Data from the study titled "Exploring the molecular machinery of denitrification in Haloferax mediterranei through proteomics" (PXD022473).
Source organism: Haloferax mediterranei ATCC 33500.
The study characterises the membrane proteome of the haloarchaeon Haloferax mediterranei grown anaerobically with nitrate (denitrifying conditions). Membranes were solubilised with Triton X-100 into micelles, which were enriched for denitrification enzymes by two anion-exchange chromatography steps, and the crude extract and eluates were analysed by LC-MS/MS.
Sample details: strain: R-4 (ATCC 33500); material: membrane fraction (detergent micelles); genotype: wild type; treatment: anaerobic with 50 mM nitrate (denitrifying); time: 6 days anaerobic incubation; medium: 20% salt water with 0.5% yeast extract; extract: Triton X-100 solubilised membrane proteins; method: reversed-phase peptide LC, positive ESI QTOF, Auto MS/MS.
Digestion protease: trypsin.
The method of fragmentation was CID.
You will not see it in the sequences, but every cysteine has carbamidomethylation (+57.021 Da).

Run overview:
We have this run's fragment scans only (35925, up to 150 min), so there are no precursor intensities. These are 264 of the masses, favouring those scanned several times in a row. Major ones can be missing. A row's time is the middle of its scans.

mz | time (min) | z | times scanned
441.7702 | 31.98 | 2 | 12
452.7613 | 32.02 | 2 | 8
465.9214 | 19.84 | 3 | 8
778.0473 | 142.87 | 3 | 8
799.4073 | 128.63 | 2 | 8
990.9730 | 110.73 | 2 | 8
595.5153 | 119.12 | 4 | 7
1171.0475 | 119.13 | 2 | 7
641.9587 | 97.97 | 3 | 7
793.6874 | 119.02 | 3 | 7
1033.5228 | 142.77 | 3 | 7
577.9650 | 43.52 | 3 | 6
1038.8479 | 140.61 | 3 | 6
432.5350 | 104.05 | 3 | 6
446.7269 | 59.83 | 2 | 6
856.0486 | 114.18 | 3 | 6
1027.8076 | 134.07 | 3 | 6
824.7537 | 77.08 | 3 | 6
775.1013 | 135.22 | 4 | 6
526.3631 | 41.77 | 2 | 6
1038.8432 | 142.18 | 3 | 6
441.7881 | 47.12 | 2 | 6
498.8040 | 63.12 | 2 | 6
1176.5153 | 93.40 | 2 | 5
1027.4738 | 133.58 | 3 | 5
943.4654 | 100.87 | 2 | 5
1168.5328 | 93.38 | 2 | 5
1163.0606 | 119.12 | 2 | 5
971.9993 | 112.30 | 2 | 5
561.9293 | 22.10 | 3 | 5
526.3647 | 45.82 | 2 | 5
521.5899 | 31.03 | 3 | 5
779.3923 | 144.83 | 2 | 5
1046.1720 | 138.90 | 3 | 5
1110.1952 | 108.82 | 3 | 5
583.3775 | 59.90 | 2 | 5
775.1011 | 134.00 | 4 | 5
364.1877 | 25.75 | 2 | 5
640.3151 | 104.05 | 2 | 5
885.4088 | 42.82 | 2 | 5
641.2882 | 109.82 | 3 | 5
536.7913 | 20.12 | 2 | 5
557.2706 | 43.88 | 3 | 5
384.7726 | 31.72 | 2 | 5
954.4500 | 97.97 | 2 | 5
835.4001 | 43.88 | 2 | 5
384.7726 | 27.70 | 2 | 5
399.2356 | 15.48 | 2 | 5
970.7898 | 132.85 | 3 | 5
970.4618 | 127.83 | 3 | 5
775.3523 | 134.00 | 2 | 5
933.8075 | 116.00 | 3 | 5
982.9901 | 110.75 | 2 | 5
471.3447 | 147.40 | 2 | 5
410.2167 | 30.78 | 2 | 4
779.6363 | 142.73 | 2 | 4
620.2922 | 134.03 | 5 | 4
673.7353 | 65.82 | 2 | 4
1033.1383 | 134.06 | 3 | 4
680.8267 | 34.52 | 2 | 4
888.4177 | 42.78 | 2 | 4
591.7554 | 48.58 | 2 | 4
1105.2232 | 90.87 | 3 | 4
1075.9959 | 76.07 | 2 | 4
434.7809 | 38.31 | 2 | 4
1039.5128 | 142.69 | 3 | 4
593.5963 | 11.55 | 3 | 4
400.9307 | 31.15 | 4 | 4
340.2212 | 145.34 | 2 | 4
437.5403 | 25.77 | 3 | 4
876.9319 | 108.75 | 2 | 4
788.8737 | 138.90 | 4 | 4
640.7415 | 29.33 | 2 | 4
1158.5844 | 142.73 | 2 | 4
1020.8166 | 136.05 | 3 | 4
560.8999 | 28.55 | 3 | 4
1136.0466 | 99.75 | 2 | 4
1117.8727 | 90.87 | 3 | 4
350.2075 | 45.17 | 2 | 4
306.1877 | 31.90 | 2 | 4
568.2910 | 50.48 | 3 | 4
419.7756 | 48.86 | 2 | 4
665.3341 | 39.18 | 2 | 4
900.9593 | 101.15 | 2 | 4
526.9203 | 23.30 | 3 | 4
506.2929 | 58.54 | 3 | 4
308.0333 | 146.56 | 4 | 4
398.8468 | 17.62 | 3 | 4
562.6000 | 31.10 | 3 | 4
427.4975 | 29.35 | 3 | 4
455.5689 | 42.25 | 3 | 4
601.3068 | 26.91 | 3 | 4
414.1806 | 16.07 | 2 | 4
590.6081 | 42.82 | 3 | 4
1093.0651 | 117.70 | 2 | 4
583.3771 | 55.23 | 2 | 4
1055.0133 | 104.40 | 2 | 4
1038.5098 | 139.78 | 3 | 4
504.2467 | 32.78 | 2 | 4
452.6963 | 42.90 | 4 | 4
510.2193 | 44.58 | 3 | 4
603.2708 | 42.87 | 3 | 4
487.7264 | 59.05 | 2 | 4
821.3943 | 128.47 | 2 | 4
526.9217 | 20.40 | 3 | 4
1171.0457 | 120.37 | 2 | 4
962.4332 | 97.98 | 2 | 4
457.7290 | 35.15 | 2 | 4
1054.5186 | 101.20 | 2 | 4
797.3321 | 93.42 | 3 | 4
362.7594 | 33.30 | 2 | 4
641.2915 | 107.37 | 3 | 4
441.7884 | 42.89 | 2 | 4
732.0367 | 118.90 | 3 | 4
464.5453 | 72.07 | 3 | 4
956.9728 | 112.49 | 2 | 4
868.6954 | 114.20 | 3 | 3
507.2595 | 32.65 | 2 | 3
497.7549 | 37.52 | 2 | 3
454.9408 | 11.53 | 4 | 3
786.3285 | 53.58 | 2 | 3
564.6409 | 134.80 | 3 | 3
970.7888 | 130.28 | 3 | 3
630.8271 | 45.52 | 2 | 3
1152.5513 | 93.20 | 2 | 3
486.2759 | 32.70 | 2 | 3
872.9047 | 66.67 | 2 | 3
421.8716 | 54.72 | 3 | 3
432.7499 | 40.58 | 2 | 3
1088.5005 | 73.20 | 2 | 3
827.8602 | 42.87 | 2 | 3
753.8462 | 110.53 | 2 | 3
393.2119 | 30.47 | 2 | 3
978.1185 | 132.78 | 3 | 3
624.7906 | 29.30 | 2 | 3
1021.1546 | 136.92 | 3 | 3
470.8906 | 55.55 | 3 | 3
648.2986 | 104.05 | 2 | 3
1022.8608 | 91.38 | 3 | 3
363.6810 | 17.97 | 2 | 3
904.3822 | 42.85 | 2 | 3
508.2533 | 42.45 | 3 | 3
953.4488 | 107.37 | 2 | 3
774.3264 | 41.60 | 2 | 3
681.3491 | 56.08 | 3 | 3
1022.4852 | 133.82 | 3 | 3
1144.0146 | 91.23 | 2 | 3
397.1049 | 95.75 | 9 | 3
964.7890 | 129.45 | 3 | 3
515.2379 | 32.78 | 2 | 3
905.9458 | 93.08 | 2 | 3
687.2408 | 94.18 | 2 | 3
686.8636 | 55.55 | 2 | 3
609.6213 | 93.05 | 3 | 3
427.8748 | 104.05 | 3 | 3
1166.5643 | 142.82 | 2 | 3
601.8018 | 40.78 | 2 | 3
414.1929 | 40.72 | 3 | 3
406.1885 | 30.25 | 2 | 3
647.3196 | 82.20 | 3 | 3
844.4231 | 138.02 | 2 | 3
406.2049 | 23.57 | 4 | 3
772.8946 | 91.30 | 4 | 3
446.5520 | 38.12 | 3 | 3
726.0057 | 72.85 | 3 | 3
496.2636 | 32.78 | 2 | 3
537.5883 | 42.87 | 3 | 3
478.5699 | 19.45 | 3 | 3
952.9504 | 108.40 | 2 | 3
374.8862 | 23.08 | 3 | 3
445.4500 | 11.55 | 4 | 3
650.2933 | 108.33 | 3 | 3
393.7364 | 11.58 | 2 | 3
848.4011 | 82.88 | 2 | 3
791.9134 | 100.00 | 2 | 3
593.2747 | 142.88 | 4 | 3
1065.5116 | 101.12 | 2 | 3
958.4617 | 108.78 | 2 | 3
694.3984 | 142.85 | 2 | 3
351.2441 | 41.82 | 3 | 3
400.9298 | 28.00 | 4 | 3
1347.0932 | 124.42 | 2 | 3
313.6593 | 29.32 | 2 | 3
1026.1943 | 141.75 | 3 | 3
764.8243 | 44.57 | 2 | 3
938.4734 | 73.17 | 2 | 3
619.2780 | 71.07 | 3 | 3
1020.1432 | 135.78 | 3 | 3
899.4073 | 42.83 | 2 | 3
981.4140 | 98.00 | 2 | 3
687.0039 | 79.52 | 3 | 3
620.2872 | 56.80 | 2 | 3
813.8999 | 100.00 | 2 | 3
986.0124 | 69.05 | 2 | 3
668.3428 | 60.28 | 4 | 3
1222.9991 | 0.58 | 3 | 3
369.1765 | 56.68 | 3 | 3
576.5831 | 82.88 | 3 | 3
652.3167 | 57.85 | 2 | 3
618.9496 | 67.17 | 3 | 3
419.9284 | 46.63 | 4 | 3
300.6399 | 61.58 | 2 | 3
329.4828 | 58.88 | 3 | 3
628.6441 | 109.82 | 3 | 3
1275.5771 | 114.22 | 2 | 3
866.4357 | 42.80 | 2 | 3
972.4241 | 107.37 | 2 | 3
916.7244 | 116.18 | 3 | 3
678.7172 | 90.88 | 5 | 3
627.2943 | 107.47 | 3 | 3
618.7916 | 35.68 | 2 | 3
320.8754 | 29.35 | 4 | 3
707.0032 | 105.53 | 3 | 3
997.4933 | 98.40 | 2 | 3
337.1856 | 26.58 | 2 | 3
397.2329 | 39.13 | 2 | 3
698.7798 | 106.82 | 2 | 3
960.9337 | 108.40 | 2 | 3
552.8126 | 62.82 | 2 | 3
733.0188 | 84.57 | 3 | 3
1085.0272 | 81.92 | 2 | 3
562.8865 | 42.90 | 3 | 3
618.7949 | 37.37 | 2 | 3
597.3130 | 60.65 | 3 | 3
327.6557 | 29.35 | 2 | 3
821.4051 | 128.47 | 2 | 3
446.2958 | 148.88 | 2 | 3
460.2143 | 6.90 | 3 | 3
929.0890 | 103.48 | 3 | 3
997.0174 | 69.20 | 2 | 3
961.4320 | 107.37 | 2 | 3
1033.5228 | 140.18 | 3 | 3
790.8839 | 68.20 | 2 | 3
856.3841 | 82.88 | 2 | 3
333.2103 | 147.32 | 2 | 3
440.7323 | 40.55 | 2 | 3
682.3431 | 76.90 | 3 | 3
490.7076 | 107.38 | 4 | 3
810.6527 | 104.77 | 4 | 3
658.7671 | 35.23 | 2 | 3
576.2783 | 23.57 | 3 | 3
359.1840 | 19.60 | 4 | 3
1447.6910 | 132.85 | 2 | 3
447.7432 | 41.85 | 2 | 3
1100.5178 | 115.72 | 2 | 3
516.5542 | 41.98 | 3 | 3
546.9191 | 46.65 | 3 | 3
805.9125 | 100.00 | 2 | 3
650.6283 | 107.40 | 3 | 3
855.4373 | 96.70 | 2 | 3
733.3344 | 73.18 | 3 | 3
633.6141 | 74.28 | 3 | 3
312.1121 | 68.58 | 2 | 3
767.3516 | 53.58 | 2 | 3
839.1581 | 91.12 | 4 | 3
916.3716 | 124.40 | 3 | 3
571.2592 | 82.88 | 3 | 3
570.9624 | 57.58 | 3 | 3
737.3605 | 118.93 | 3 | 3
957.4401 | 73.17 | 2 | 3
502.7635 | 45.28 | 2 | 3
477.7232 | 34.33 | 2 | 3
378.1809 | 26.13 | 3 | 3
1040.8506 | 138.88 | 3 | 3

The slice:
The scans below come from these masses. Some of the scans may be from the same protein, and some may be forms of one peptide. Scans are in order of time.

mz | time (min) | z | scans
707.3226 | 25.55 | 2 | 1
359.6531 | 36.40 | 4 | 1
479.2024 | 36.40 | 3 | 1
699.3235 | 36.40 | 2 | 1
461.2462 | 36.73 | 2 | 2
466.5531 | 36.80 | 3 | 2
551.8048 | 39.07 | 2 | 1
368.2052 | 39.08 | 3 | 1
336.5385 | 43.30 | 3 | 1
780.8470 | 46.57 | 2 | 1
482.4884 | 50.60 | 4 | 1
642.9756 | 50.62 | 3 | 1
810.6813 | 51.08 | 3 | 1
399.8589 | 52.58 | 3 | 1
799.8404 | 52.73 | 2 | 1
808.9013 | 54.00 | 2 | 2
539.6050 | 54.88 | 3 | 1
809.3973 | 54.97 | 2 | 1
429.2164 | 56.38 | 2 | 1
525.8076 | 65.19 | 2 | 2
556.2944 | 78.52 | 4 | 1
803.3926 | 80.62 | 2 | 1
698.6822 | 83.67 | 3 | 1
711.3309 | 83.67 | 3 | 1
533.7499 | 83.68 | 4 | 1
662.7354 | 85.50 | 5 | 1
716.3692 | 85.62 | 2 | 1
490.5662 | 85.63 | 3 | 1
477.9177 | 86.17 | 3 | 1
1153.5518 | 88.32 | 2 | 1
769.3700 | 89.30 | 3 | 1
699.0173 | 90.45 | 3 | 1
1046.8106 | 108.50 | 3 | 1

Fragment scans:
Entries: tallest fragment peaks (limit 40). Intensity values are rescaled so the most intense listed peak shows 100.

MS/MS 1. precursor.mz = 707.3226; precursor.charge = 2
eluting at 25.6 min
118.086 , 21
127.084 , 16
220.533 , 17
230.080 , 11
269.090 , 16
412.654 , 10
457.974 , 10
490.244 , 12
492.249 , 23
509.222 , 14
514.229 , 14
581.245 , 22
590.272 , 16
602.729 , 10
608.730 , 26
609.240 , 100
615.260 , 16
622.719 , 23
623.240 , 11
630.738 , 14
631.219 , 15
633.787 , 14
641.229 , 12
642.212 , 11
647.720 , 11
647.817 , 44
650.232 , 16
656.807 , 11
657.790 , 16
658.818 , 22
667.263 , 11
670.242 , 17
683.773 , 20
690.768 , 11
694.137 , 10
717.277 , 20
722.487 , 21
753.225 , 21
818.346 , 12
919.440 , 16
Peptide matches:
  LAYM(+15.99)TEEAQEGR (tentative, 60%)
  other (tentative, 40%)
Assigned peaks: 615.260 = y10++

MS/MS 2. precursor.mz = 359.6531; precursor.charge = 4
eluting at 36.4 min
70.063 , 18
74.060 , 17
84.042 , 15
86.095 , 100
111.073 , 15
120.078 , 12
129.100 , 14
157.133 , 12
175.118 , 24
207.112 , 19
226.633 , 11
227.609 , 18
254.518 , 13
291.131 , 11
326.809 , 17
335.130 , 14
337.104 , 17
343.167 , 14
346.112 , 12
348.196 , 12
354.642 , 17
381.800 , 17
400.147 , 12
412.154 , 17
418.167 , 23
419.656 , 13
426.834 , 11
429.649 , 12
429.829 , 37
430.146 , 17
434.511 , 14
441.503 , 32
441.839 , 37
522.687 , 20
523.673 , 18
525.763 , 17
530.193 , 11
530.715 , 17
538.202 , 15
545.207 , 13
Peptide matches: unassigned

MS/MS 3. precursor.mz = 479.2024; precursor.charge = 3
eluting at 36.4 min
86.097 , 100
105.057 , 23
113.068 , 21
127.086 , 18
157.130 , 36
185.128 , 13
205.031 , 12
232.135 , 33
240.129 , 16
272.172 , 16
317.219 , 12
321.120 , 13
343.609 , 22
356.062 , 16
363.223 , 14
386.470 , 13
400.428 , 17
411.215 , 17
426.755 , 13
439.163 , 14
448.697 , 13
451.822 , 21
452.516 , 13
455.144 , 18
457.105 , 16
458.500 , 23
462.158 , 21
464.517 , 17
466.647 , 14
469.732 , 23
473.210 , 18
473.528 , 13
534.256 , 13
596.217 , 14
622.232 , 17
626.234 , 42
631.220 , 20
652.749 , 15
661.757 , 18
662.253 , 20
Peptide matches: unidentified

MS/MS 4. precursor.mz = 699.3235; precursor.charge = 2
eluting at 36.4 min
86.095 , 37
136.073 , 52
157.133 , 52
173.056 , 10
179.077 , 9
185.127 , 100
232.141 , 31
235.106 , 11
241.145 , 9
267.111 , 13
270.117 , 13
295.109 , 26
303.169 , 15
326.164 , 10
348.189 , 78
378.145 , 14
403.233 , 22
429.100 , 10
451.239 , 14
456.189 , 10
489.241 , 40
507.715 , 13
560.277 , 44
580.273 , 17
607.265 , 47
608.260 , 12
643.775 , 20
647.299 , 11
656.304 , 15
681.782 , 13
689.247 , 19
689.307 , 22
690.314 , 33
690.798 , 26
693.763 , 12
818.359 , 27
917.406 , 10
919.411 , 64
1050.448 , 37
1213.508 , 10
Peptide matches:
  LAYMTEEAQEGR (confident, 99%)
Assigned peaks: 86.095 = imm L/I, 136.073 = imm Y, 157.133 = a2, 185.127 = b2, 232.141 = y2, 235.106 = int(AY), 295.109 = int(YM), 348.189 = b3, 489.241 = y4, 560.277 = y5, 580.273 = b5, 607.265 = y10++, 690.314 = p-H2O++, 690.798 = p-NH3++, 818.359 = y7, 919.411 = y8, 1050.448 = y9, 1213.508 = y10

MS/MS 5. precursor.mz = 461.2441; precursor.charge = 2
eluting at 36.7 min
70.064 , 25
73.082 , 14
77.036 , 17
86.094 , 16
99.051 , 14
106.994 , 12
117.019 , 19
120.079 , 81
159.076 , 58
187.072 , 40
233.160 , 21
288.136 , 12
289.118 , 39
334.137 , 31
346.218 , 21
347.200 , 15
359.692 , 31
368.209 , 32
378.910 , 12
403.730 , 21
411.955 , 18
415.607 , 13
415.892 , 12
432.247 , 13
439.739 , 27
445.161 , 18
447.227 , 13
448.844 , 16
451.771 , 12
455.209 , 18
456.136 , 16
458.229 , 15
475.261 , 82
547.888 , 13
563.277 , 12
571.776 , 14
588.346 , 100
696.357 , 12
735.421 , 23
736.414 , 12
Peptide matches:
  DAFLEK(+43.01)R (leaning, 80%)
  other (doubtful, 20%)
Assigned peaks: 86.094 = imm L/I, 120.079 = imm F, 159.076 = a2, 187.072 = b2, 334.137 = b3, 346.218 = y2, 359.692 = y5-NH3++, 368.209 = y5++, 403.730 = y6++, 447.227 = b4, 458.229 = y3-NH3, 475.261 = y3, 588.346 = y4, 735.421 = y5

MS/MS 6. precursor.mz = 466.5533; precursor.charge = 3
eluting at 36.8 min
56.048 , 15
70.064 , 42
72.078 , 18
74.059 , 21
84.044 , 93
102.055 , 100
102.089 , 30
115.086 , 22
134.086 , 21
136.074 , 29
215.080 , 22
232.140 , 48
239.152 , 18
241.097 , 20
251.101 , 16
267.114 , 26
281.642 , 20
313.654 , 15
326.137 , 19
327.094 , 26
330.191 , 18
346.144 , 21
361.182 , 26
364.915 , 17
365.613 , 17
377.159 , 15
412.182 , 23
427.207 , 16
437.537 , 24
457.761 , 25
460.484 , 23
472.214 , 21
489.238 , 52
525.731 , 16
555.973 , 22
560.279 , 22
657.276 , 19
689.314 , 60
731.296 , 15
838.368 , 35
The same neutral mass as scan 4, at another charge and at about the same time. Recurring here: that scan's y2, y4 and y5.
Peptide matches:
  LAYMTEEAQEGR (confident, 99%)
Assigned peaks: 74.059 = imm T, 84.044 = imm E-H2O, 102.055 = imm E, 136.074 = imm Y, 232.140 = y2, 361.182 = y3, 472.214 = y4-NH3, 489.238 = y4, 525.731 = y9++, 560.279 = y5, 689.314 = y6, 838.368 = b7

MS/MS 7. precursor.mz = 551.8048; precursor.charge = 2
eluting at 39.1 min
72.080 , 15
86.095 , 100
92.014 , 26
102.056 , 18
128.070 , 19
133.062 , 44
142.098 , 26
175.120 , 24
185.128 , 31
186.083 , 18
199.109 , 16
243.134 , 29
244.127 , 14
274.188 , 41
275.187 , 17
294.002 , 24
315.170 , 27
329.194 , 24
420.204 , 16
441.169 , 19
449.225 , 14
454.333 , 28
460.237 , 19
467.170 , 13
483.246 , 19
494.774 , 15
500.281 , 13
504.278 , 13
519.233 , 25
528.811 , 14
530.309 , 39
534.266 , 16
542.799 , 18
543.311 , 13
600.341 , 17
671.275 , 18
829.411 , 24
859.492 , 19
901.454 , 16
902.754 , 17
Peptide matches:
  IAFDRPEVR (fairly confident, 90%)
Assigned peaks: 72.080 = imm V, 86.095 = imm L/I, 175.120 = y1, 185.128 = b2, 274.188 = y2, 500.281 = y4, 542.799 = p-H2O++, 829.411 = b7, 901.454 = y7-NH3

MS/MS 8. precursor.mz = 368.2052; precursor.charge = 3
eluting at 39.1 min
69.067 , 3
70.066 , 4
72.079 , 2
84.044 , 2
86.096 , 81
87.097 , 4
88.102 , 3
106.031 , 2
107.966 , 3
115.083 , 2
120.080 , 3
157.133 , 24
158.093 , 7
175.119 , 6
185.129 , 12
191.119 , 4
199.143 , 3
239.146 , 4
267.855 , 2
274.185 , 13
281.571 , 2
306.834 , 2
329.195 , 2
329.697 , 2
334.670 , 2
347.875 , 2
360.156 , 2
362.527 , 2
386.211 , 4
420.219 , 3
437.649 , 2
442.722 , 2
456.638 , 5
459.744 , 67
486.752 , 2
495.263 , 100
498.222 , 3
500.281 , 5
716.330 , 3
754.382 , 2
Same neutral mass as scan 7, in a different charge state and at about the same time. Recurring here: scan 7's b2, y1, y2 and y4.
Peptide matches:
  IAFDRPEVR (confident, 99%)
Assigned peaks: 70.066 = imm P, 72.079 = imm V, 84.044 = imm E-H2O, 86.096 = imm L/I, 87.097 = imm L/I M+1, 120.080 = imm F, 157.133 = a2, 158.093 = y1-NH3, 175.119 = y1, 185.129 = b2, 274.185 = y2, 306.834 = y7+++, 362.527 = p-NH3+++, 386.211 = y6++, 459.744 = y7++, 486.752 = y8-NH3++, 495.263 = y8++, 500.281 = y4, 754.382 = y6-NH3

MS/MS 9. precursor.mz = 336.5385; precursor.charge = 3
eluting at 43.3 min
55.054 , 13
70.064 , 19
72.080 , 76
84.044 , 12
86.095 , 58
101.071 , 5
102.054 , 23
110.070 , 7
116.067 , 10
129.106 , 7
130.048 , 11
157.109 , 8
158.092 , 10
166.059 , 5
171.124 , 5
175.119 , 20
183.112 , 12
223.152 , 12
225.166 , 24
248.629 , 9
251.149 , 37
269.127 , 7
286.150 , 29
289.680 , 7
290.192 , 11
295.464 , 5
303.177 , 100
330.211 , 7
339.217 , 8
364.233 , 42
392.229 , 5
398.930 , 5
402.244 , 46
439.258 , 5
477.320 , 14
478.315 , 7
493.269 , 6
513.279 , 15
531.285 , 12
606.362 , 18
Peptide matches:
  LHILEVQR (confident, 99%)
Assigned peaks: 72.080 = imm V, 84.044 = imm E-H2O, 86.095 = imm L/I, 101.071 = imm Q, 102.054 = imm E, 110.070 = imm H, 157.109 = y1-H2O, 158.092 = y1-NH3, 175.119 = y1, 223.152 = a2, 251.149 = b2, 286.150 = y2-NH3, 303.177 = y2, 364.233 = b3, 402.244 = y3, 477.320 = b4, 513.279 = y4-H2O, 531.285 = y4, 606.362 = b5

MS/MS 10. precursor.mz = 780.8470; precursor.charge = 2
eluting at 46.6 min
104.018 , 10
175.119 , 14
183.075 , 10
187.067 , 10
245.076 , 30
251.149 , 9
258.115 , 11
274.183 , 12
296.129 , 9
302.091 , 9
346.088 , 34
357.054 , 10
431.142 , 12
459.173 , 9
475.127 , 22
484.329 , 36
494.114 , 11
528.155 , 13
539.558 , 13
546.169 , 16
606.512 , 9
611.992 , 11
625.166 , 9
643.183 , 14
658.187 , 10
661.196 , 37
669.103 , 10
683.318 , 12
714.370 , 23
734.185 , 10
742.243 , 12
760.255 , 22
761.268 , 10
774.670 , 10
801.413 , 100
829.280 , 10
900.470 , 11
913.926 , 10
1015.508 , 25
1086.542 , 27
Peptide matches:
  DDDEADVSDDPLVR (fairly confident, 90%)
Assigned peaks: 175.119 = y1, 245.076 = int(DE), 274.183 = y2, 346.088 = b3, 431.142 = int(DDEA), 475.127 = b4, 484.329 = y4, 528.155 = b5-H2O, 546.169 = b5, 643.183 = b6-H2O, 661.196 = b6, 714.370 = y6, 742.243 = b7-H2O, 760.255 = b7, 801.413 = y7, 829.280 = b8-H2O, 900.470 = y8, 1015.508 = y9, 1086.542 = y10

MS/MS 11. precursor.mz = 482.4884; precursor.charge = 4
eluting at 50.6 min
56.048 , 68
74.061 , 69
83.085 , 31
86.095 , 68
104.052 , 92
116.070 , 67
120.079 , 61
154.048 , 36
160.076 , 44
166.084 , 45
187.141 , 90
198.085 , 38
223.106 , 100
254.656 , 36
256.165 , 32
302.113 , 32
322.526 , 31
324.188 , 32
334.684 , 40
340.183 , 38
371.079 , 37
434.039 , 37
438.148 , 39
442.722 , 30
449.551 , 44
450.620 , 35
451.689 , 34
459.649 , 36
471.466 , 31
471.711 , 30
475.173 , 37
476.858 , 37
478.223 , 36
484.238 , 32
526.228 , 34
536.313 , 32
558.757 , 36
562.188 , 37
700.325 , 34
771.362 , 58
Peptide matches:
  SLHVVCDMTLASEEHAK (tentative, 45%)
  other (tentative, 55%)
Assigned peaks: 74.061 = y1++, 86.095 = imm L/I, 104.052 = imm M, 442.722 = y8++, 471.711 = b8++, 478.223 = p-NH3++++, 484.238 = y9-H2O++, 536.313 = b5, 700.325 = y6, 771.362 = y7

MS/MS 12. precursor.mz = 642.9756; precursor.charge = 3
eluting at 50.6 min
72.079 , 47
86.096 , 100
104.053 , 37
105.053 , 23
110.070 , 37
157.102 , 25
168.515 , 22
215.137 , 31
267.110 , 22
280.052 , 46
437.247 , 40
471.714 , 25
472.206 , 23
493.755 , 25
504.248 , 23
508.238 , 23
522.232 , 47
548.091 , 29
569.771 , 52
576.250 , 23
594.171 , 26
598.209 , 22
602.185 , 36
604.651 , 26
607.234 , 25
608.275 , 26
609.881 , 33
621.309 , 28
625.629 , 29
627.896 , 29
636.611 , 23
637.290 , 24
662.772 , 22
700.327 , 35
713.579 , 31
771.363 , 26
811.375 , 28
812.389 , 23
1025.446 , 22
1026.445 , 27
Peptide matches:
  SLHVVCDMTLASEEHAK (leaning, 80%)
  other (doubtful, 20%)
Assigned peaks: 72.079 = imm V, 86.096 = imm L/I, 104.053 = imm M, 110.070 = imm H, 215.137 = int(TL), 267.110 = int(EH), 437.247 = b4, 471.714 = b8++, 522.232 = b9++, 569.771 = b10-H2O++, 637.290 = p-NH3+++, 700.327 = y6, 771.363 = y7, 811.375 = b7, 1025.446 = b9-H2O, 1026.445 = b9-H2O M+1

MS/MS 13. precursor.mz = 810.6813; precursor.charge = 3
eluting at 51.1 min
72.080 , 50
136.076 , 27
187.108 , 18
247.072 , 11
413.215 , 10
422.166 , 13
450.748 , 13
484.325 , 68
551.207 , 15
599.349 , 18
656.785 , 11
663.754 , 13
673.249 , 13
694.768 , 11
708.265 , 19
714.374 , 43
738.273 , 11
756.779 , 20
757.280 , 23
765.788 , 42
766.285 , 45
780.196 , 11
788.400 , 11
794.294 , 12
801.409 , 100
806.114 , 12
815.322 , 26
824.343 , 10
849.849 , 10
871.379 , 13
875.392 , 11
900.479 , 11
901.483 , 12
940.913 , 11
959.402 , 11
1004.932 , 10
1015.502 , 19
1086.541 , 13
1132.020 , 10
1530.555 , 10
Relative to scan 10, this peptide measures about 869.34 Da heavier. Shared peaks include scan 10's y4, y6, y7, y8, y9 and y10. Shifted by that mass: scan 10's b6 to 1530.555 (b14 here).
Peptide matches:
  GGSGYEYRDDDEADVSDDPLVR (fairly confident, 90%)
Assigned peaks: 72.080 = imm V, 136.076 = imm Y, 187.108 = int(VS), 422.166 = b5, 450.748 = y8++, 484.325 = y4, 551.207 = b6, 599.349 = y5, 663.754 = b12-H2O++, 708.265 = b13++, 714.374 = y6, 756.779 = b14-H2O++, 757.280 = b14-NH3++, 765.788 = b14++, 766.285 = b14++ M+1, 801.409 = y7, 815.322 = b15++, 900.479 = y8, 901.483 = y8 M+1, 1004.932 = y17++, 1015.502 = y9, 1086.541 = y10, 1530.555 = b14

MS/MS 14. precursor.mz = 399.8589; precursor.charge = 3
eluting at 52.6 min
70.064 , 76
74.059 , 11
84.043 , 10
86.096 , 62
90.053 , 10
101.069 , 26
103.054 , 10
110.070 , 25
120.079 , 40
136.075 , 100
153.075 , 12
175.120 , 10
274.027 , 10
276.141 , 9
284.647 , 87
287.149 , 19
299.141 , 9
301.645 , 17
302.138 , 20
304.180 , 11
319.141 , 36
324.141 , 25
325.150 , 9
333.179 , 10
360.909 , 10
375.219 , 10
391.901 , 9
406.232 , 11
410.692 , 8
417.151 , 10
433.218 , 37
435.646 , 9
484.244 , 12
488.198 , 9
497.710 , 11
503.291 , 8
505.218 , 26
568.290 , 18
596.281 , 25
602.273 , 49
Peptide matches:
  FREYPWHY (fairly confident, 90%)
Assigned peaks: 70.064 = imm P, 84.043 = imm E-H2O, 110.070 = imm H, 120.079 = imm F, 136.075 = imm Y, 287.149 = b2-NH3, 301.645 = y4++, 304.180 = b2, 319.141 = y2, 433.218 = b3, 505.218 = y3, 568.290 = a4, 596.281 = b4, 602.273 = y4

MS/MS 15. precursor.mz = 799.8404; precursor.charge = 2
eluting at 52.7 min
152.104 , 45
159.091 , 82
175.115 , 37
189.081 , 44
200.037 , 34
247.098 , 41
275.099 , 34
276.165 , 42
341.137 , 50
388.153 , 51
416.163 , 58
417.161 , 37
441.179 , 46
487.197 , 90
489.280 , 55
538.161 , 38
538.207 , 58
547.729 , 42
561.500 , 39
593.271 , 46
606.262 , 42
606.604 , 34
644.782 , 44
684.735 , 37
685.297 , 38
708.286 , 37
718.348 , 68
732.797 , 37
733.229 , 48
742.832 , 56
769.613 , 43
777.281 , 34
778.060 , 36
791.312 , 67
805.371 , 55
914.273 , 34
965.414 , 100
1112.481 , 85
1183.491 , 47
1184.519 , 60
Peptide matches:
  DGGWAFCSGGDQSVR (confident, 99%)
Assigned peaks: 159.091 = imm W, 416.163 = b4, 487.197 = b5, 489.280 = y4, 547.729 = y10-H2O++, 685.297 = y12++, 718.348 = y7, 791.312 = p-NH3++, 805.371 = y8, 965.414 = y9, 1112.481 = y10

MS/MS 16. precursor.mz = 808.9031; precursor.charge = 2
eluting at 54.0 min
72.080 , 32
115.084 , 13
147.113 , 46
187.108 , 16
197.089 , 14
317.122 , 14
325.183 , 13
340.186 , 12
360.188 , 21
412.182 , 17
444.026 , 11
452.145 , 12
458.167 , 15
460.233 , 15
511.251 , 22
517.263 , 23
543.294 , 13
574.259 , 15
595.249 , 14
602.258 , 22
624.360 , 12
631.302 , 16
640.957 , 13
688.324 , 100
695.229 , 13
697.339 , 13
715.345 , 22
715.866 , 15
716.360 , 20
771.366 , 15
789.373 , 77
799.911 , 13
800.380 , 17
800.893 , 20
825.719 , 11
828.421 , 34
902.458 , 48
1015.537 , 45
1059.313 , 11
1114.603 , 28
Peptide matches:
  ADVGCVLLTGNGPSEK (confident, 99%)
Assigned peaks: 72.080 = imm V, 147.113 = y1, 460.233 = y4, 517.263 = y5, 574.259 = a6, 602.258 = b6, 631.302 = y6, 688.324 = y7, 697.339 = b7-H2O, 715.345 = b7, 715.866 = y14++, 771.366 = y8-H2O, 789.373 = y8, 800.380 = p-NH3++, 828.421 = b8, 902.458 = y9, 1015.537 = y10, 1114.603 = y11

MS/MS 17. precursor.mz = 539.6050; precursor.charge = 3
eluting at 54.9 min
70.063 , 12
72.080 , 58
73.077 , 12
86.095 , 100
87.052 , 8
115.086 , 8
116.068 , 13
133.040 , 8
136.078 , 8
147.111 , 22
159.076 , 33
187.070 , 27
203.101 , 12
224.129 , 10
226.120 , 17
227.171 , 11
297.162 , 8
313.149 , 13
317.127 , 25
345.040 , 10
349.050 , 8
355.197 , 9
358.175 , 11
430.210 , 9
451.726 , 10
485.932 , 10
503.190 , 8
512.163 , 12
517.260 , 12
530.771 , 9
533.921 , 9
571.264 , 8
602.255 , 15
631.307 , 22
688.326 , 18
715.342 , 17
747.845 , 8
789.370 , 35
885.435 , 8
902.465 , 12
The same neutral mass as scan 16, in a different charge state. Shared peaks include that scan's b6, b7, y1, y5, y6, y7, y8 and y9.
Peptide matches:
  ADVGCVLLTGNGPSEK (confident, 99%)
Assigned peaks: 70.063 = imm P, 72.080 = imm V, 86.095 = imm L/I, 147.111 = y1, 159.076 = a2, 187.070 = b2, 317.127 = int(VGC), 430.210 = int(GCVL), 451.726 = y9++, 503.190 = b5, 517.260 = y5, 533.921 = p-NH3+++, 602.255 = b6, 631.307 = y6, 688.326 = y7, 715.342 = b7, 789.370 = y8, 885.435 = y9-NH3, 902.465 = y9

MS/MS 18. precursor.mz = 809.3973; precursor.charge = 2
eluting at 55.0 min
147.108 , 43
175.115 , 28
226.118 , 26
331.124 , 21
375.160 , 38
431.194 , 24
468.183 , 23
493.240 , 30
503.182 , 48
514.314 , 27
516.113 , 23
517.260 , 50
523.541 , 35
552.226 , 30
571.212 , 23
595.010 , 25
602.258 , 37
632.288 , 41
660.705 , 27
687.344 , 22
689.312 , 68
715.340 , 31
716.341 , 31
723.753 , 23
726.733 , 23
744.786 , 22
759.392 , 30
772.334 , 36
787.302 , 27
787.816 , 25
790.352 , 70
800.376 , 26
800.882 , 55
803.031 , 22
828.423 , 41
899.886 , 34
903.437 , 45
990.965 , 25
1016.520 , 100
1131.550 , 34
Compared with scan 17, the neutral mass is about 0.99 Da heavier. Recurring here: that scan's b6, b7 and y5. Moved by the same mass: scan 17's y6 to 632.288, y7 to 689.312, y8 to 790.352, y9 to 903.437.
Peptide matches:
  ADVGCVLLTGN(+0.98)GPSEK (fairly confident, 85%)
  other (doubtful, 15%)
Assigned peaks: 331.124 = int(TGN(+0.98)G), 517.260 = y5, 602.258 = b6, 632.288 = y6, 687.344 = a7, 689.312 = y7, 715.340 = b7, 772.334 = y8-H2O, 790.352 = y8, 800.376 = p-H2O++, 800.882 = p-NH3++, 828.423 = b8, 903.437 = y9, 1016.520 = y10

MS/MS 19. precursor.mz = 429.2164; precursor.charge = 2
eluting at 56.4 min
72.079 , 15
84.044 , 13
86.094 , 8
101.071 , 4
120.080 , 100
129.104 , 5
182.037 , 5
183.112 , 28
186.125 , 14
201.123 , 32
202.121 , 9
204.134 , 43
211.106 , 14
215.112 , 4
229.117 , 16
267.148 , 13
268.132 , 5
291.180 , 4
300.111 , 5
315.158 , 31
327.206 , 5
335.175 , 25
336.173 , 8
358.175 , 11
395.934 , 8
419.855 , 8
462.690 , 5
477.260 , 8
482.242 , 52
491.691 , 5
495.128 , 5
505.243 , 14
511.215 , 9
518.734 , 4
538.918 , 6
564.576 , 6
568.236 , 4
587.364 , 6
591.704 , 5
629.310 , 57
Peptide matches:
  EVFFMGK (fairly confident, 95%)
Assigned peaks: 72.079 = imm V, 84.044 = imm E-H2O, 120.080 = imm F, 186.125 = y2-H2O, 201.123 = a2, 204.134 = y2, 211.106 = b2-H2O, 229.117 = b2, 315.158 = y5++, 335.175 = y3, 358.175 = b3-H2O, 482.242 = y4, 505.243 = b4-H2O, 629.310 = y5

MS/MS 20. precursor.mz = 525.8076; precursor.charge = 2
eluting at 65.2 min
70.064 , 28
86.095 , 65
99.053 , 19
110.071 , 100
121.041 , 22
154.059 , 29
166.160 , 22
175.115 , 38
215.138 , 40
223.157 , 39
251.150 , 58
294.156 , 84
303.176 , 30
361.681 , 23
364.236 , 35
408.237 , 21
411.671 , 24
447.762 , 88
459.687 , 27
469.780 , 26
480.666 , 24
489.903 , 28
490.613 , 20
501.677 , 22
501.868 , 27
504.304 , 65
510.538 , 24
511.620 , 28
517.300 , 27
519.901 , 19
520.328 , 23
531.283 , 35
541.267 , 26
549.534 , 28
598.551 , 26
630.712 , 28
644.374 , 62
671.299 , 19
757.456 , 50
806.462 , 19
Relative to scan 9, this peptide measures about 43.01 Da heavier. Shared peaks include scan 9's y2 and y4. Shifted by that mass: that scan's b2 to 294.156, b4 to 520.328.
Peptide matches:
  (+43.01)-LHILEVQR (fairly confident, 85%)
  other (doubtful, 15%)
Assigned peaks: 86.095 = imm L/I, 110.071 = imm H, 294.156 = b2, 303.176 = y2, 364.236 = int(HIL), 447.762 = y7++, 517.300 = p-NH3++, 520.328 = b4, 531.283 = y4, 644.374 = y5, 757.456 = y6

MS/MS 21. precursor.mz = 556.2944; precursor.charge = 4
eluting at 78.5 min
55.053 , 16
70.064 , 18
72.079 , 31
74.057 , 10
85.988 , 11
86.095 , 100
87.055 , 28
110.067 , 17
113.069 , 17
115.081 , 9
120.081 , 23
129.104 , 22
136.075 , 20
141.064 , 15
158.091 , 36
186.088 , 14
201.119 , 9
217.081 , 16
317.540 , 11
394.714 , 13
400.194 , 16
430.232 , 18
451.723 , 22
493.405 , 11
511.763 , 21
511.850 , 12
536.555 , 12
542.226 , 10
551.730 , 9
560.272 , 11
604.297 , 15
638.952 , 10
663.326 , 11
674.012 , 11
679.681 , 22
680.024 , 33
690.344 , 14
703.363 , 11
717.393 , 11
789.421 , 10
Peptide matches:
  NAFRPGTVDELYAALDDARK (fairly confident, 90%)
Assigned peaks: 70.064 = imm P, 72.079 = imm V, 86.095 = imm L/I, 87.055 = a1, 120.081 = imm F, 136.075 = imm Y, 158.091 = a2, 186.088 = b2, 394.714 = y7++, 430.232 = y8++, 511.763 = y9++, 604.297 = y5, 679.681 = y18+++, 690.344 = y12++, 703.363 = y19+++, 717.393 = y6

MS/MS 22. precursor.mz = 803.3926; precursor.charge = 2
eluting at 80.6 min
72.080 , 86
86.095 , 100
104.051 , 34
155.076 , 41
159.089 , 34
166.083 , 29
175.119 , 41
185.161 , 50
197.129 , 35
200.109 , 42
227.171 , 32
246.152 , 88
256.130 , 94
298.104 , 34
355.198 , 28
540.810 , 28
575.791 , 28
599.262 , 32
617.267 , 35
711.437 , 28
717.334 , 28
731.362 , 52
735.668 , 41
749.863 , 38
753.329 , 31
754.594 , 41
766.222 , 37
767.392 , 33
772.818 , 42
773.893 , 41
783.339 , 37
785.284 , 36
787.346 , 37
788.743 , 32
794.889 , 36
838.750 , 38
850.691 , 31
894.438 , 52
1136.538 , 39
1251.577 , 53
Peptide matches:
  PGTVDELYAALDDAR (confident, 99%)
Assigned peaks: 72.080 = imm V, 86.095 = imm L/I, 175.119 = y1, 246.152 = y2, 256.130 = b3, 355.198 = b4, 599.262 = b6, 717.334 = y13-H2O++, 731.362 = y7, 794.889 = p-NH3++, 894.438 = y8, 1136.538 = y10, 1251.577 = y11

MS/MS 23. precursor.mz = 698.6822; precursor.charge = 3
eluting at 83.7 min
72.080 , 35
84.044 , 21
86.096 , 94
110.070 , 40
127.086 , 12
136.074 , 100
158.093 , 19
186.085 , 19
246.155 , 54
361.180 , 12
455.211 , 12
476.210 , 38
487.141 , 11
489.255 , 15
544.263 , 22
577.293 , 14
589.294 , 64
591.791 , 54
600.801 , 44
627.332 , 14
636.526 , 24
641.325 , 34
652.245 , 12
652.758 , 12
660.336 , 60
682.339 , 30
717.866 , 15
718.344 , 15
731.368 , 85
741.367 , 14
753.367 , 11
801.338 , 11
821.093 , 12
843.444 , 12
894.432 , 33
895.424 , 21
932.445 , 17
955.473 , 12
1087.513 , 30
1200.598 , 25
Compared with scan 22, the neutral mass is about 488.25 Da heavier. Recurring here: scan 22's y2, y7 and y8. Shifted by that mass: that scan's b4 to 843.444 (b8 here), b6 to 1087.513 (b10 here).
Peptide matches:
  NAFRPGTVDELYAALDDAR (confident, 99%)
Assigned peaks: 72.080 = imm V, 84.044 = imm E-H2O, 86.096 = imm L/I, 136.074 = imm Y, 158.093 = a2, 186.085 = b2, 246.155 = y2, 361.180 = y3, 476.210 = y4, 489.255 = b4, 544.263 = b10++, 589.294 = y5, 591.791 = b11-H2O++, 600.801 = b11++, 660.336 = y6, 682.339 = b12++, 717.866 = b13++, 731.368 = y7, 753.367 = b14++, 843.444 = b8, 894.432 = y8, 1087.513 = b10, 1200.598 = b11

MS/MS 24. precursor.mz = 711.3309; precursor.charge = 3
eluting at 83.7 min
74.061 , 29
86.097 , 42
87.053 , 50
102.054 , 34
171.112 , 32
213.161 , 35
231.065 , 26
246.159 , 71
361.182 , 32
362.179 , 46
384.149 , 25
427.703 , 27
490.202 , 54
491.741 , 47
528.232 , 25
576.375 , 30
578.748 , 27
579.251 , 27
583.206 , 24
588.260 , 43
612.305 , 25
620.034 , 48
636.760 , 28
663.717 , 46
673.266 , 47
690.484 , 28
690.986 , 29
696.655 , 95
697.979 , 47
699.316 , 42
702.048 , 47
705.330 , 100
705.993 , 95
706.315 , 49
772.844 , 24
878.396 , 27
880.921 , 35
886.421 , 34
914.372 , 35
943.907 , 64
Peptide matches: unassigned

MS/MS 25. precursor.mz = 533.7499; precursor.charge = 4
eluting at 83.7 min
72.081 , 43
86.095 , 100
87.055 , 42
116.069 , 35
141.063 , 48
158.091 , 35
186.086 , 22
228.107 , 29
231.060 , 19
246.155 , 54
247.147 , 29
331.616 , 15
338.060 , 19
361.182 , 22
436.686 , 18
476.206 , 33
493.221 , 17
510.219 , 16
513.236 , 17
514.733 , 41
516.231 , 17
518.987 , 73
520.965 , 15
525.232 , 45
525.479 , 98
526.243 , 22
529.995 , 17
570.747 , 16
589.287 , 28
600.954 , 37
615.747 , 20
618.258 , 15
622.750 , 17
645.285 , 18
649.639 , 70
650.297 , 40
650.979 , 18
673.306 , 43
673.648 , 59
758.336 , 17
Peptide matches:
  NAFRPGTVDELYAALDDAR + a calcium ion in place of two protons (+37.947 Da) (site open) (tentative, 40%)
  other (tentative, 60%)
Assigned peaks: 72.081 = imm V, 86.095 = imm L/I, 87.055 = a1, 158.091 = a2, 186.086 = b2, 246.155 = y2, 361.182 = y3, 476.206 = y4, 589.287 = y5, 649.639 = y17+++, 673.306 = y18+++

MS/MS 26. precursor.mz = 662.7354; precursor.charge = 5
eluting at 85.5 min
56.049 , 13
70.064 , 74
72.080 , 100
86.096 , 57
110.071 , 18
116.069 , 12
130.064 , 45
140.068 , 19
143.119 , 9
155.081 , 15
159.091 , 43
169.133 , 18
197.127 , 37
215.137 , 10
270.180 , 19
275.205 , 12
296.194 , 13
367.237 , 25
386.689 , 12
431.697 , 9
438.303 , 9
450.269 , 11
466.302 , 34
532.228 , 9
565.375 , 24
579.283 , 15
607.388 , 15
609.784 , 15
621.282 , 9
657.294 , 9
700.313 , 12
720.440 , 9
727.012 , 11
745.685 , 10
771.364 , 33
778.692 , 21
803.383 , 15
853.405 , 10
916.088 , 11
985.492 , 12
Peptide matches:
  PVVAVVPGWAVGGGHSLHVVCDMTLASEEHAK (fairly confident, 90%)
Assigned peaks: 70.064 = imm P, 72.080 = imm V, 86.096 = imm L/I, 110.071 = imm H, 155.081 = int(PG), 159.091 = imm W, 169.133 = a2, 197.127 = b2, 215.137 = int(TL), 270.180 = int(VVA), 296.194 = b3, 367.237 = b4, 466.302 = b5, 565.375 = b6, 700.313 = y6, 745.685 = y21+++, 771.364 = y7, 778.692 = y22+++, 985.492 = y9

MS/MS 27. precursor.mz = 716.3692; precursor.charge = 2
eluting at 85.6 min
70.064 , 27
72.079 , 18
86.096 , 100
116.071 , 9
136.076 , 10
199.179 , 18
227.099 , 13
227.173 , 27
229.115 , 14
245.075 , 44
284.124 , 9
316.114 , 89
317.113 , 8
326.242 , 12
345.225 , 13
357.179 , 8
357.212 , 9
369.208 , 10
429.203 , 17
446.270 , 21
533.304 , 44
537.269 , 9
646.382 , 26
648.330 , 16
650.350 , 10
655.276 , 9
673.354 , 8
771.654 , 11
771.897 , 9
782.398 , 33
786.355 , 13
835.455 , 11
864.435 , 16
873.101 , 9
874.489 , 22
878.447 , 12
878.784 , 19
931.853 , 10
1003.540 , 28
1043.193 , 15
Peptide matches:
  DEAIEDLLSTGIR (confident, 99%)
Assigned peaks: 86.096 = imm L/I, 199.179 = int(LL-CO), 227.173 = int(LL), 245.075 = b2, 316.114 = b3, 345.225 = y3, 429.203 = b4, 446.270 = y4, 533.304 = y5, 646.382 = y6, 650.350 = y12-NH3++, 786.355 = b7, 874.489 = y8, 1003.540 = y9

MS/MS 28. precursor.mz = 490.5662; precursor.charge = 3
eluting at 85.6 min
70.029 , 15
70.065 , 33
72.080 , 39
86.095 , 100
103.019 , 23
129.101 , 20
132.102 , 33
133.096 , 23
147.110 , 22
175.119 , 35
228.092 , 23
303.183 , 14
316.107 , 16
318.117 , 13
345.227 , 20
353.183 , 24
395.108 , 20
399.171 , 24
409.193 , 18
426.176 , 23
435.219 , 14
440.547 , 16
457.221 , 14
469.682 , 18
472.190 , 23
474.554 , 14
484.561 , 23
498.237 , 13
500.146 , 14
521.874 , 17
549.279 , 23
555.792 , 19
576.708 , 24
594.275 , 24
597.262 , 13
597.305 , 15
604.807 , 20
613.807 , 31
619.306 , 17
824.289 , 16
Peptide matches: unassigned

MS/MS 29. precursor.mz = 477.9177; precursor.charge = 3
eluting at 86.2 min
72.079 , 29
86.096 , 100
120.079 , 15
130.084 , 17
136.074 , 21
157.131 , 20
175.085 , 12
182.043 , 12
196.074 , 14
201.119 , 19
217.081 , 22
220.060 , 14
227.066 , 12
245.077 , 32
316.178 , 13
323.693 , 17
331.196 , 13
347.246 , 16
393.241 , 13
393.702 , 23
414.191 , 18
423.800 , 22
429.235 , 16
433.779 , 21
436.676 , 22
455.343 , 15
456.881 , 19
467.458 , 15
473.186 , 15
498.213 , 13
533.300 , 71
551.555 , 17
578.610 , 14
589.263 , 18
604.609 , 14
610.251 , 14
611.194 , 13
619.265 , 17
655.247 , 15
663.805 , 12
Peptide matches:
  DEAIEDLLSTGIR (fairly confident, 90%)
Assigned peaks: 86.096 = imm L/I, 217.081 = a2, 227.066 = b2-H2O, 245.077 = b2, 323.693 = y6++, 429.235 = y8-NH3++, 533.300 = y5, 655.247 = b6-H2O

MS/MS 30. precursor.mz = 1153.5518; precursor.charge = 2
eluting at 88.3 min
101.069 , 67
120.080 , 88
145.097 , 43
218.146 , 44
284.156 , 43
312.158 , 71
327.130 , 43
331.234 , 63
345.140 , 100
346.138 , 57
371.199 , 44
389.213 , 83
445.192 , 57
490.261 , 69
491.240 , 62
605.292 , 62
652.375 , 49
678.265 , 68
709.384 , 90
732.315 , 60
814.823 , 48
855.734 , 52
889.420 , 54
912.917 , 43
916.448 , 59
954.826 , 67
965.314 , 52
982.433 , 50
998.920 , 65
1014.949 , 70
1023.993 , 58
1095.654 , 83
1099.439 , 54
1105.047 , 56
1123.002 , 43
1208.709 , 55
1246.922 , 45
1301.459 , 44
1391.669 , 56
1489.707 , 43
Peptide matches:
  FLQTDPDVASFDGGFGSAYLAK (fairly confident, 90%)
Assigned peaks: 101.069 = imm Q, 120.080 = imm F, 218.146 = y2, 327.130 = int(QTD-H2O), 331.234 = y3, 345.140 = int(QTD), 371.199 = b3-H2O, 389.213 = b3, 490.261 = b4, 605.292 = b5, 652.375 = y6, 709.384 = y7, 916.448 = b8, 1014.949 = y20-NH3++, 1489.707 = y15

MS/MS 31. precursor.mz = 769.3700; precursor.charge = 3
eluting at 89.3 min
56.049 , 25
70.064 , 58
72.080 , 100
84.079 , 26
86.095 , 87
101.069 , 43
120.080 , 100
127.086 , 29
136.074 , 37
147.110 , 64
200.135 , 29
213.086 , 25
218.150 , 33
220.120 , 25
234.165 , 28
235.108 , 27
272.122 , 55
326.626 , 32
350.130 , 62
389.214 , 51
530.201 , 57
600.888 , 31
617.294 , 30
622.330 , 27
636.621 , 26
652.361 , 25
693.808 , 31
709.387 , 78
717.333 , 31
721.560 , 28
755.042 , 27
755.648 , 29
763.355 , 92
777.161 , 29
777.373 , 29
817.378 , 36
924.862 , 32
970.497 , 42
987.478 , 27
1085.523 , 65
Same neutral mass as scan 30, in a different charge state. Recurring here: scan 30's b3, y2, y6 and y7.
Peptide matches:
  FLQTDPDVASFDGGFGSAYLAK (fairly confident, 90%)
Assigned peaks: 70.064 = imm P, 72.080 = imm V, 84.079 = imm K-NH3, 86.095 = imm L/I, 120.080 = imm F, 136.074 = imm Y, 147.110 = y1, 213.086 = int(DP), 218.150 = y2, 235.108 = int(SF), 389.214 = b3, 617.294 = int(PDVASF), 652.361 = y6, 709.387 = y7, 763.355 = p-H2O+++, 817.378 = b7, 970.497 = y10, 987.478 = b9, 1085.523 = y11

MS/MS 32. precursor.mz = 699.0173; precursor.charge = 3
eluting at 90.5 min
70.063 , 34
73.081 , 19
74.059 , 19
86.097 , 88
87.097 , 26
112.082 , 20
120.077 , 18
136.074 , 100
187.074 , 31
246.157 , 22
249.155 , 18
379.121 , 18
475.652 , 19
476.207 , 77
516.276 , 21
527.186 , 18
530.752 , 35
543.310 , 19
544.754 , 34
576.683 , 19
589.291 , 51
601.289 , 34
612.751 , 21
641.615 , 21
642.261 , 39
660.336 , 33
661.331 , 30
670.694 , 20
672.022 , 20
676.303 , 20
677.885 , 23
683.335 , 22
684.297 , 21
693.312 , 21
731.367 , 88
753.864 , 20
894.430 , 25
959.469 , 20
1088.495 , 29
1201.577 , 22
Compared with scan 23, the neutral mass is about 1.01 Da heavier. The peaks in common include that scan's y2, y4, y5, y6, y7 and y8. Shifted by that mass, divided by the ion's charge: that scan's b10 to 1088.495, b10++ to 544.754, b11 to 1201.577, b14++ to 753.864.
Peptide matches:
  N(+0.98)AFRPGTVDELYAALDDAR (fairly confident, 85%)
  other (doubtful, 15%)
Assigned peaks: 70.063 = imm P, 74.059 = imm T, 86.097 = imm L/I, 136.074 = imm Y, 187.074 = b2, 246.157 = y2, 476.207 = y4, 544.754 = b10++, 589.291 = y5, 601.289 = b11++, 660.336 = y6, 731.367 = y7, 753.864 = b14++, 894.430 = y8, 959.469 = b9, 1088.495 = b10, 1201.577 = b11

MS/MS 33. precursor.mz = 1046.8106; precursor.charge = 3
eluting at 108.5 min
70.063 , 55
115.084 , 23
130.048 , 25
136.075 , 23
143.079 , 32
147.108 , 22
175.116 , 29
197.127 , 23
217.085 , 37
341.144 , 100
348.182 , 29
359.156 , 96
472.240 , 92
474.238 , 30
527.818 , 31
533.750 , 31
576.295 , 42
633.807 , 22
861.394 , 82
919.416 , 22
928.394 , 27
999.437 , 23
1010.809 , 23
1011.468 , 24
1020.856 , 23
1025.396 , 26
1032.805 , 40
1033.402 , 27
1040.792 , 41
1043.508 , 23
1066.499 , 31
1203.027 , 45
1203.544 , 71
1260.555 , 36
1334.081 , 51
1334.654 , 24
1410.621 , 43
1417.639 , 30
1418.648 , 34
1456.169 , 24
Peptide matches:
  (+43.01)-VSEIFDPDRWEPVDGSEAFDDITYHR (tentative, 40%)
  other (tentative, 60%)
Assigned peaks: 70.063 = imm P, 136.075 = imm Y, 175.116 = y1, 197.127 = int(PV), 341.144 = b3-H2O, 359.156 = b3, 472.240 = b4, 533.750 = y8++, 576.295 = y4, 861.394 = y15++, 919.416 = y7, 928.394 = b8-H2O, 1040.792 = p-H2O+++, 1066.499 = y8, 1203.027 = y20++, 1260.555 = y21++, 1334.081 = y22++, 1410.621 = y12, 1417.639 = b11, 1418.648 = b11 M+1

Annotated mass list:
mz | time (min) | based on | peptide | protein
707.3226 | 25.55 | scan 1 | LAYM(+15.99)TEEAQEGR (uncertain) | menB, if the peptide is right
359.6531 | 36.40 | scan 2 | unknown | -
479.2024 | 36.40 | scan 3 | unknown | -
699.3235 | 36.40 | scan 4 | LAYMTEEAQEGR | menB
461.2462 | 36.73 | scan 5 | DAFLEK(+43.01)R (uncertain) | menB, if the peptide is right
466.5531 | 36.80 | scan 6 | LAYMTEEAQEGR | menB
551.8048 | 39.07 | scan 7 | IAFDRPEVR | menB
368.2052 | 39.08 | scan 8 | IAFDRPEVR | menB
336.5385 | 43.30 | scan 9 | LHILEVQR | menB
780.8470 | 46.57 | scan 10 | DDDEADVSDDPLVR | menB
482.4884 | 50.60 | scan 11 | SLHVVCDMTLASEEHAK (only a guess) | menB, if the peptide is right
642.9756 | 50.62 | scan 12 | SLHVVCDMTLASEEHAK (uncertain) | menB, if the peptide is right
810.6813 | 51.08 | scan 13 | GGSGYEYRDDDEADVSDDPLVR | menB
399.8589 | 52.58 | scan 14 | FREYPWHY | menB
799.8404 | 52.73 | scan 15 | DGGWAFCSGGDQSVR | menB
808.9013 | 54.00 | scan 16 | ADVGCVLLTGNGPSEK | menB
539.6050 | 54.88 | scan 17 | ADVGCVLLTGNGPSEK | menB
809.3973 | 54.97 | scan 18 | ADVGCVLLTGN(+0.98)GPSEK | menB
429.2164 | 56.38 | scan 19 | EVFFMGK | menB
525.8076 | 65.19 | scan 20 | (+43.01)-LHILEVQR | menB
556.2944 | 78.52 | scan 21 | NAFRPGTVDELYAALDDARK | menB
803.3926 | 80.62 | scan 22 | PGTVDELYAALDDAR | menB
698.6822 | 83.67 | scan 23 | NAFRPGTVDELYAALDDAR | menB
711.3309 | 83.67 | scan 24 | unknown | -
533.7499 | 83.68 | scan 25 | NAFRPGTVDELYAALDDAR plus a calcium ion in place of two protons (+37.947 Da), site not determined (only a guess) | menB, if the peptide is right
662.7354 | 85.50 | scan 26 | PVVAVVPGWAVGGGHSLHVVCDMTLASEEHAK | menB
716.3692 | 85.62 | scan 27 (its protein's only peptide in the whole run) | DEAIEDLLSTGIR | csg2 (rests on one peptide)
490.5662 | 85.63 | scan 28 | unknown | -
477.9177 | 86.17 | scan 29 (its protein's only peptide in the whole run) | DEAIEDLLSTGIR | csg2 (rests on one peptide)
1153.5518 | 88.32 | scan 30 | FLQTDPDVASFDGGFGSAYLAK | menB
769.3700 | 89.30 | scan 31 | FLQTDPDVASFDGGFGSAYLAK | menB
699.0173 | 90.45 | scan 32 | N(+0.98)AFRPGTVDELYAALDDAR | menB
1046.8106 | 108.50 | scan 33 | (+43.01)-VSEIFDPDRWEPVDGSEAFDDITYHR (only a guess) | menB, if the peptide is right

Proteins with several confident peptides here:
- Scans 4, 6, 7, 8, 9, 10, 13, 14, 15, 16, 17, 18, 19, 20, 21, 22, 23, 26, 30, 31 and 32: 14 peptides of 1,4-dihydroxy-2-naphthoyl-CoA synthase (menB, I3R4S7). These scans cover residues 36-64, 66-118, 125-132, 140-193, 202-208, 276-287 and 298-305 of its 305 residues. Scans 1, 5, 11, 12, 25 and 33 may belong here too.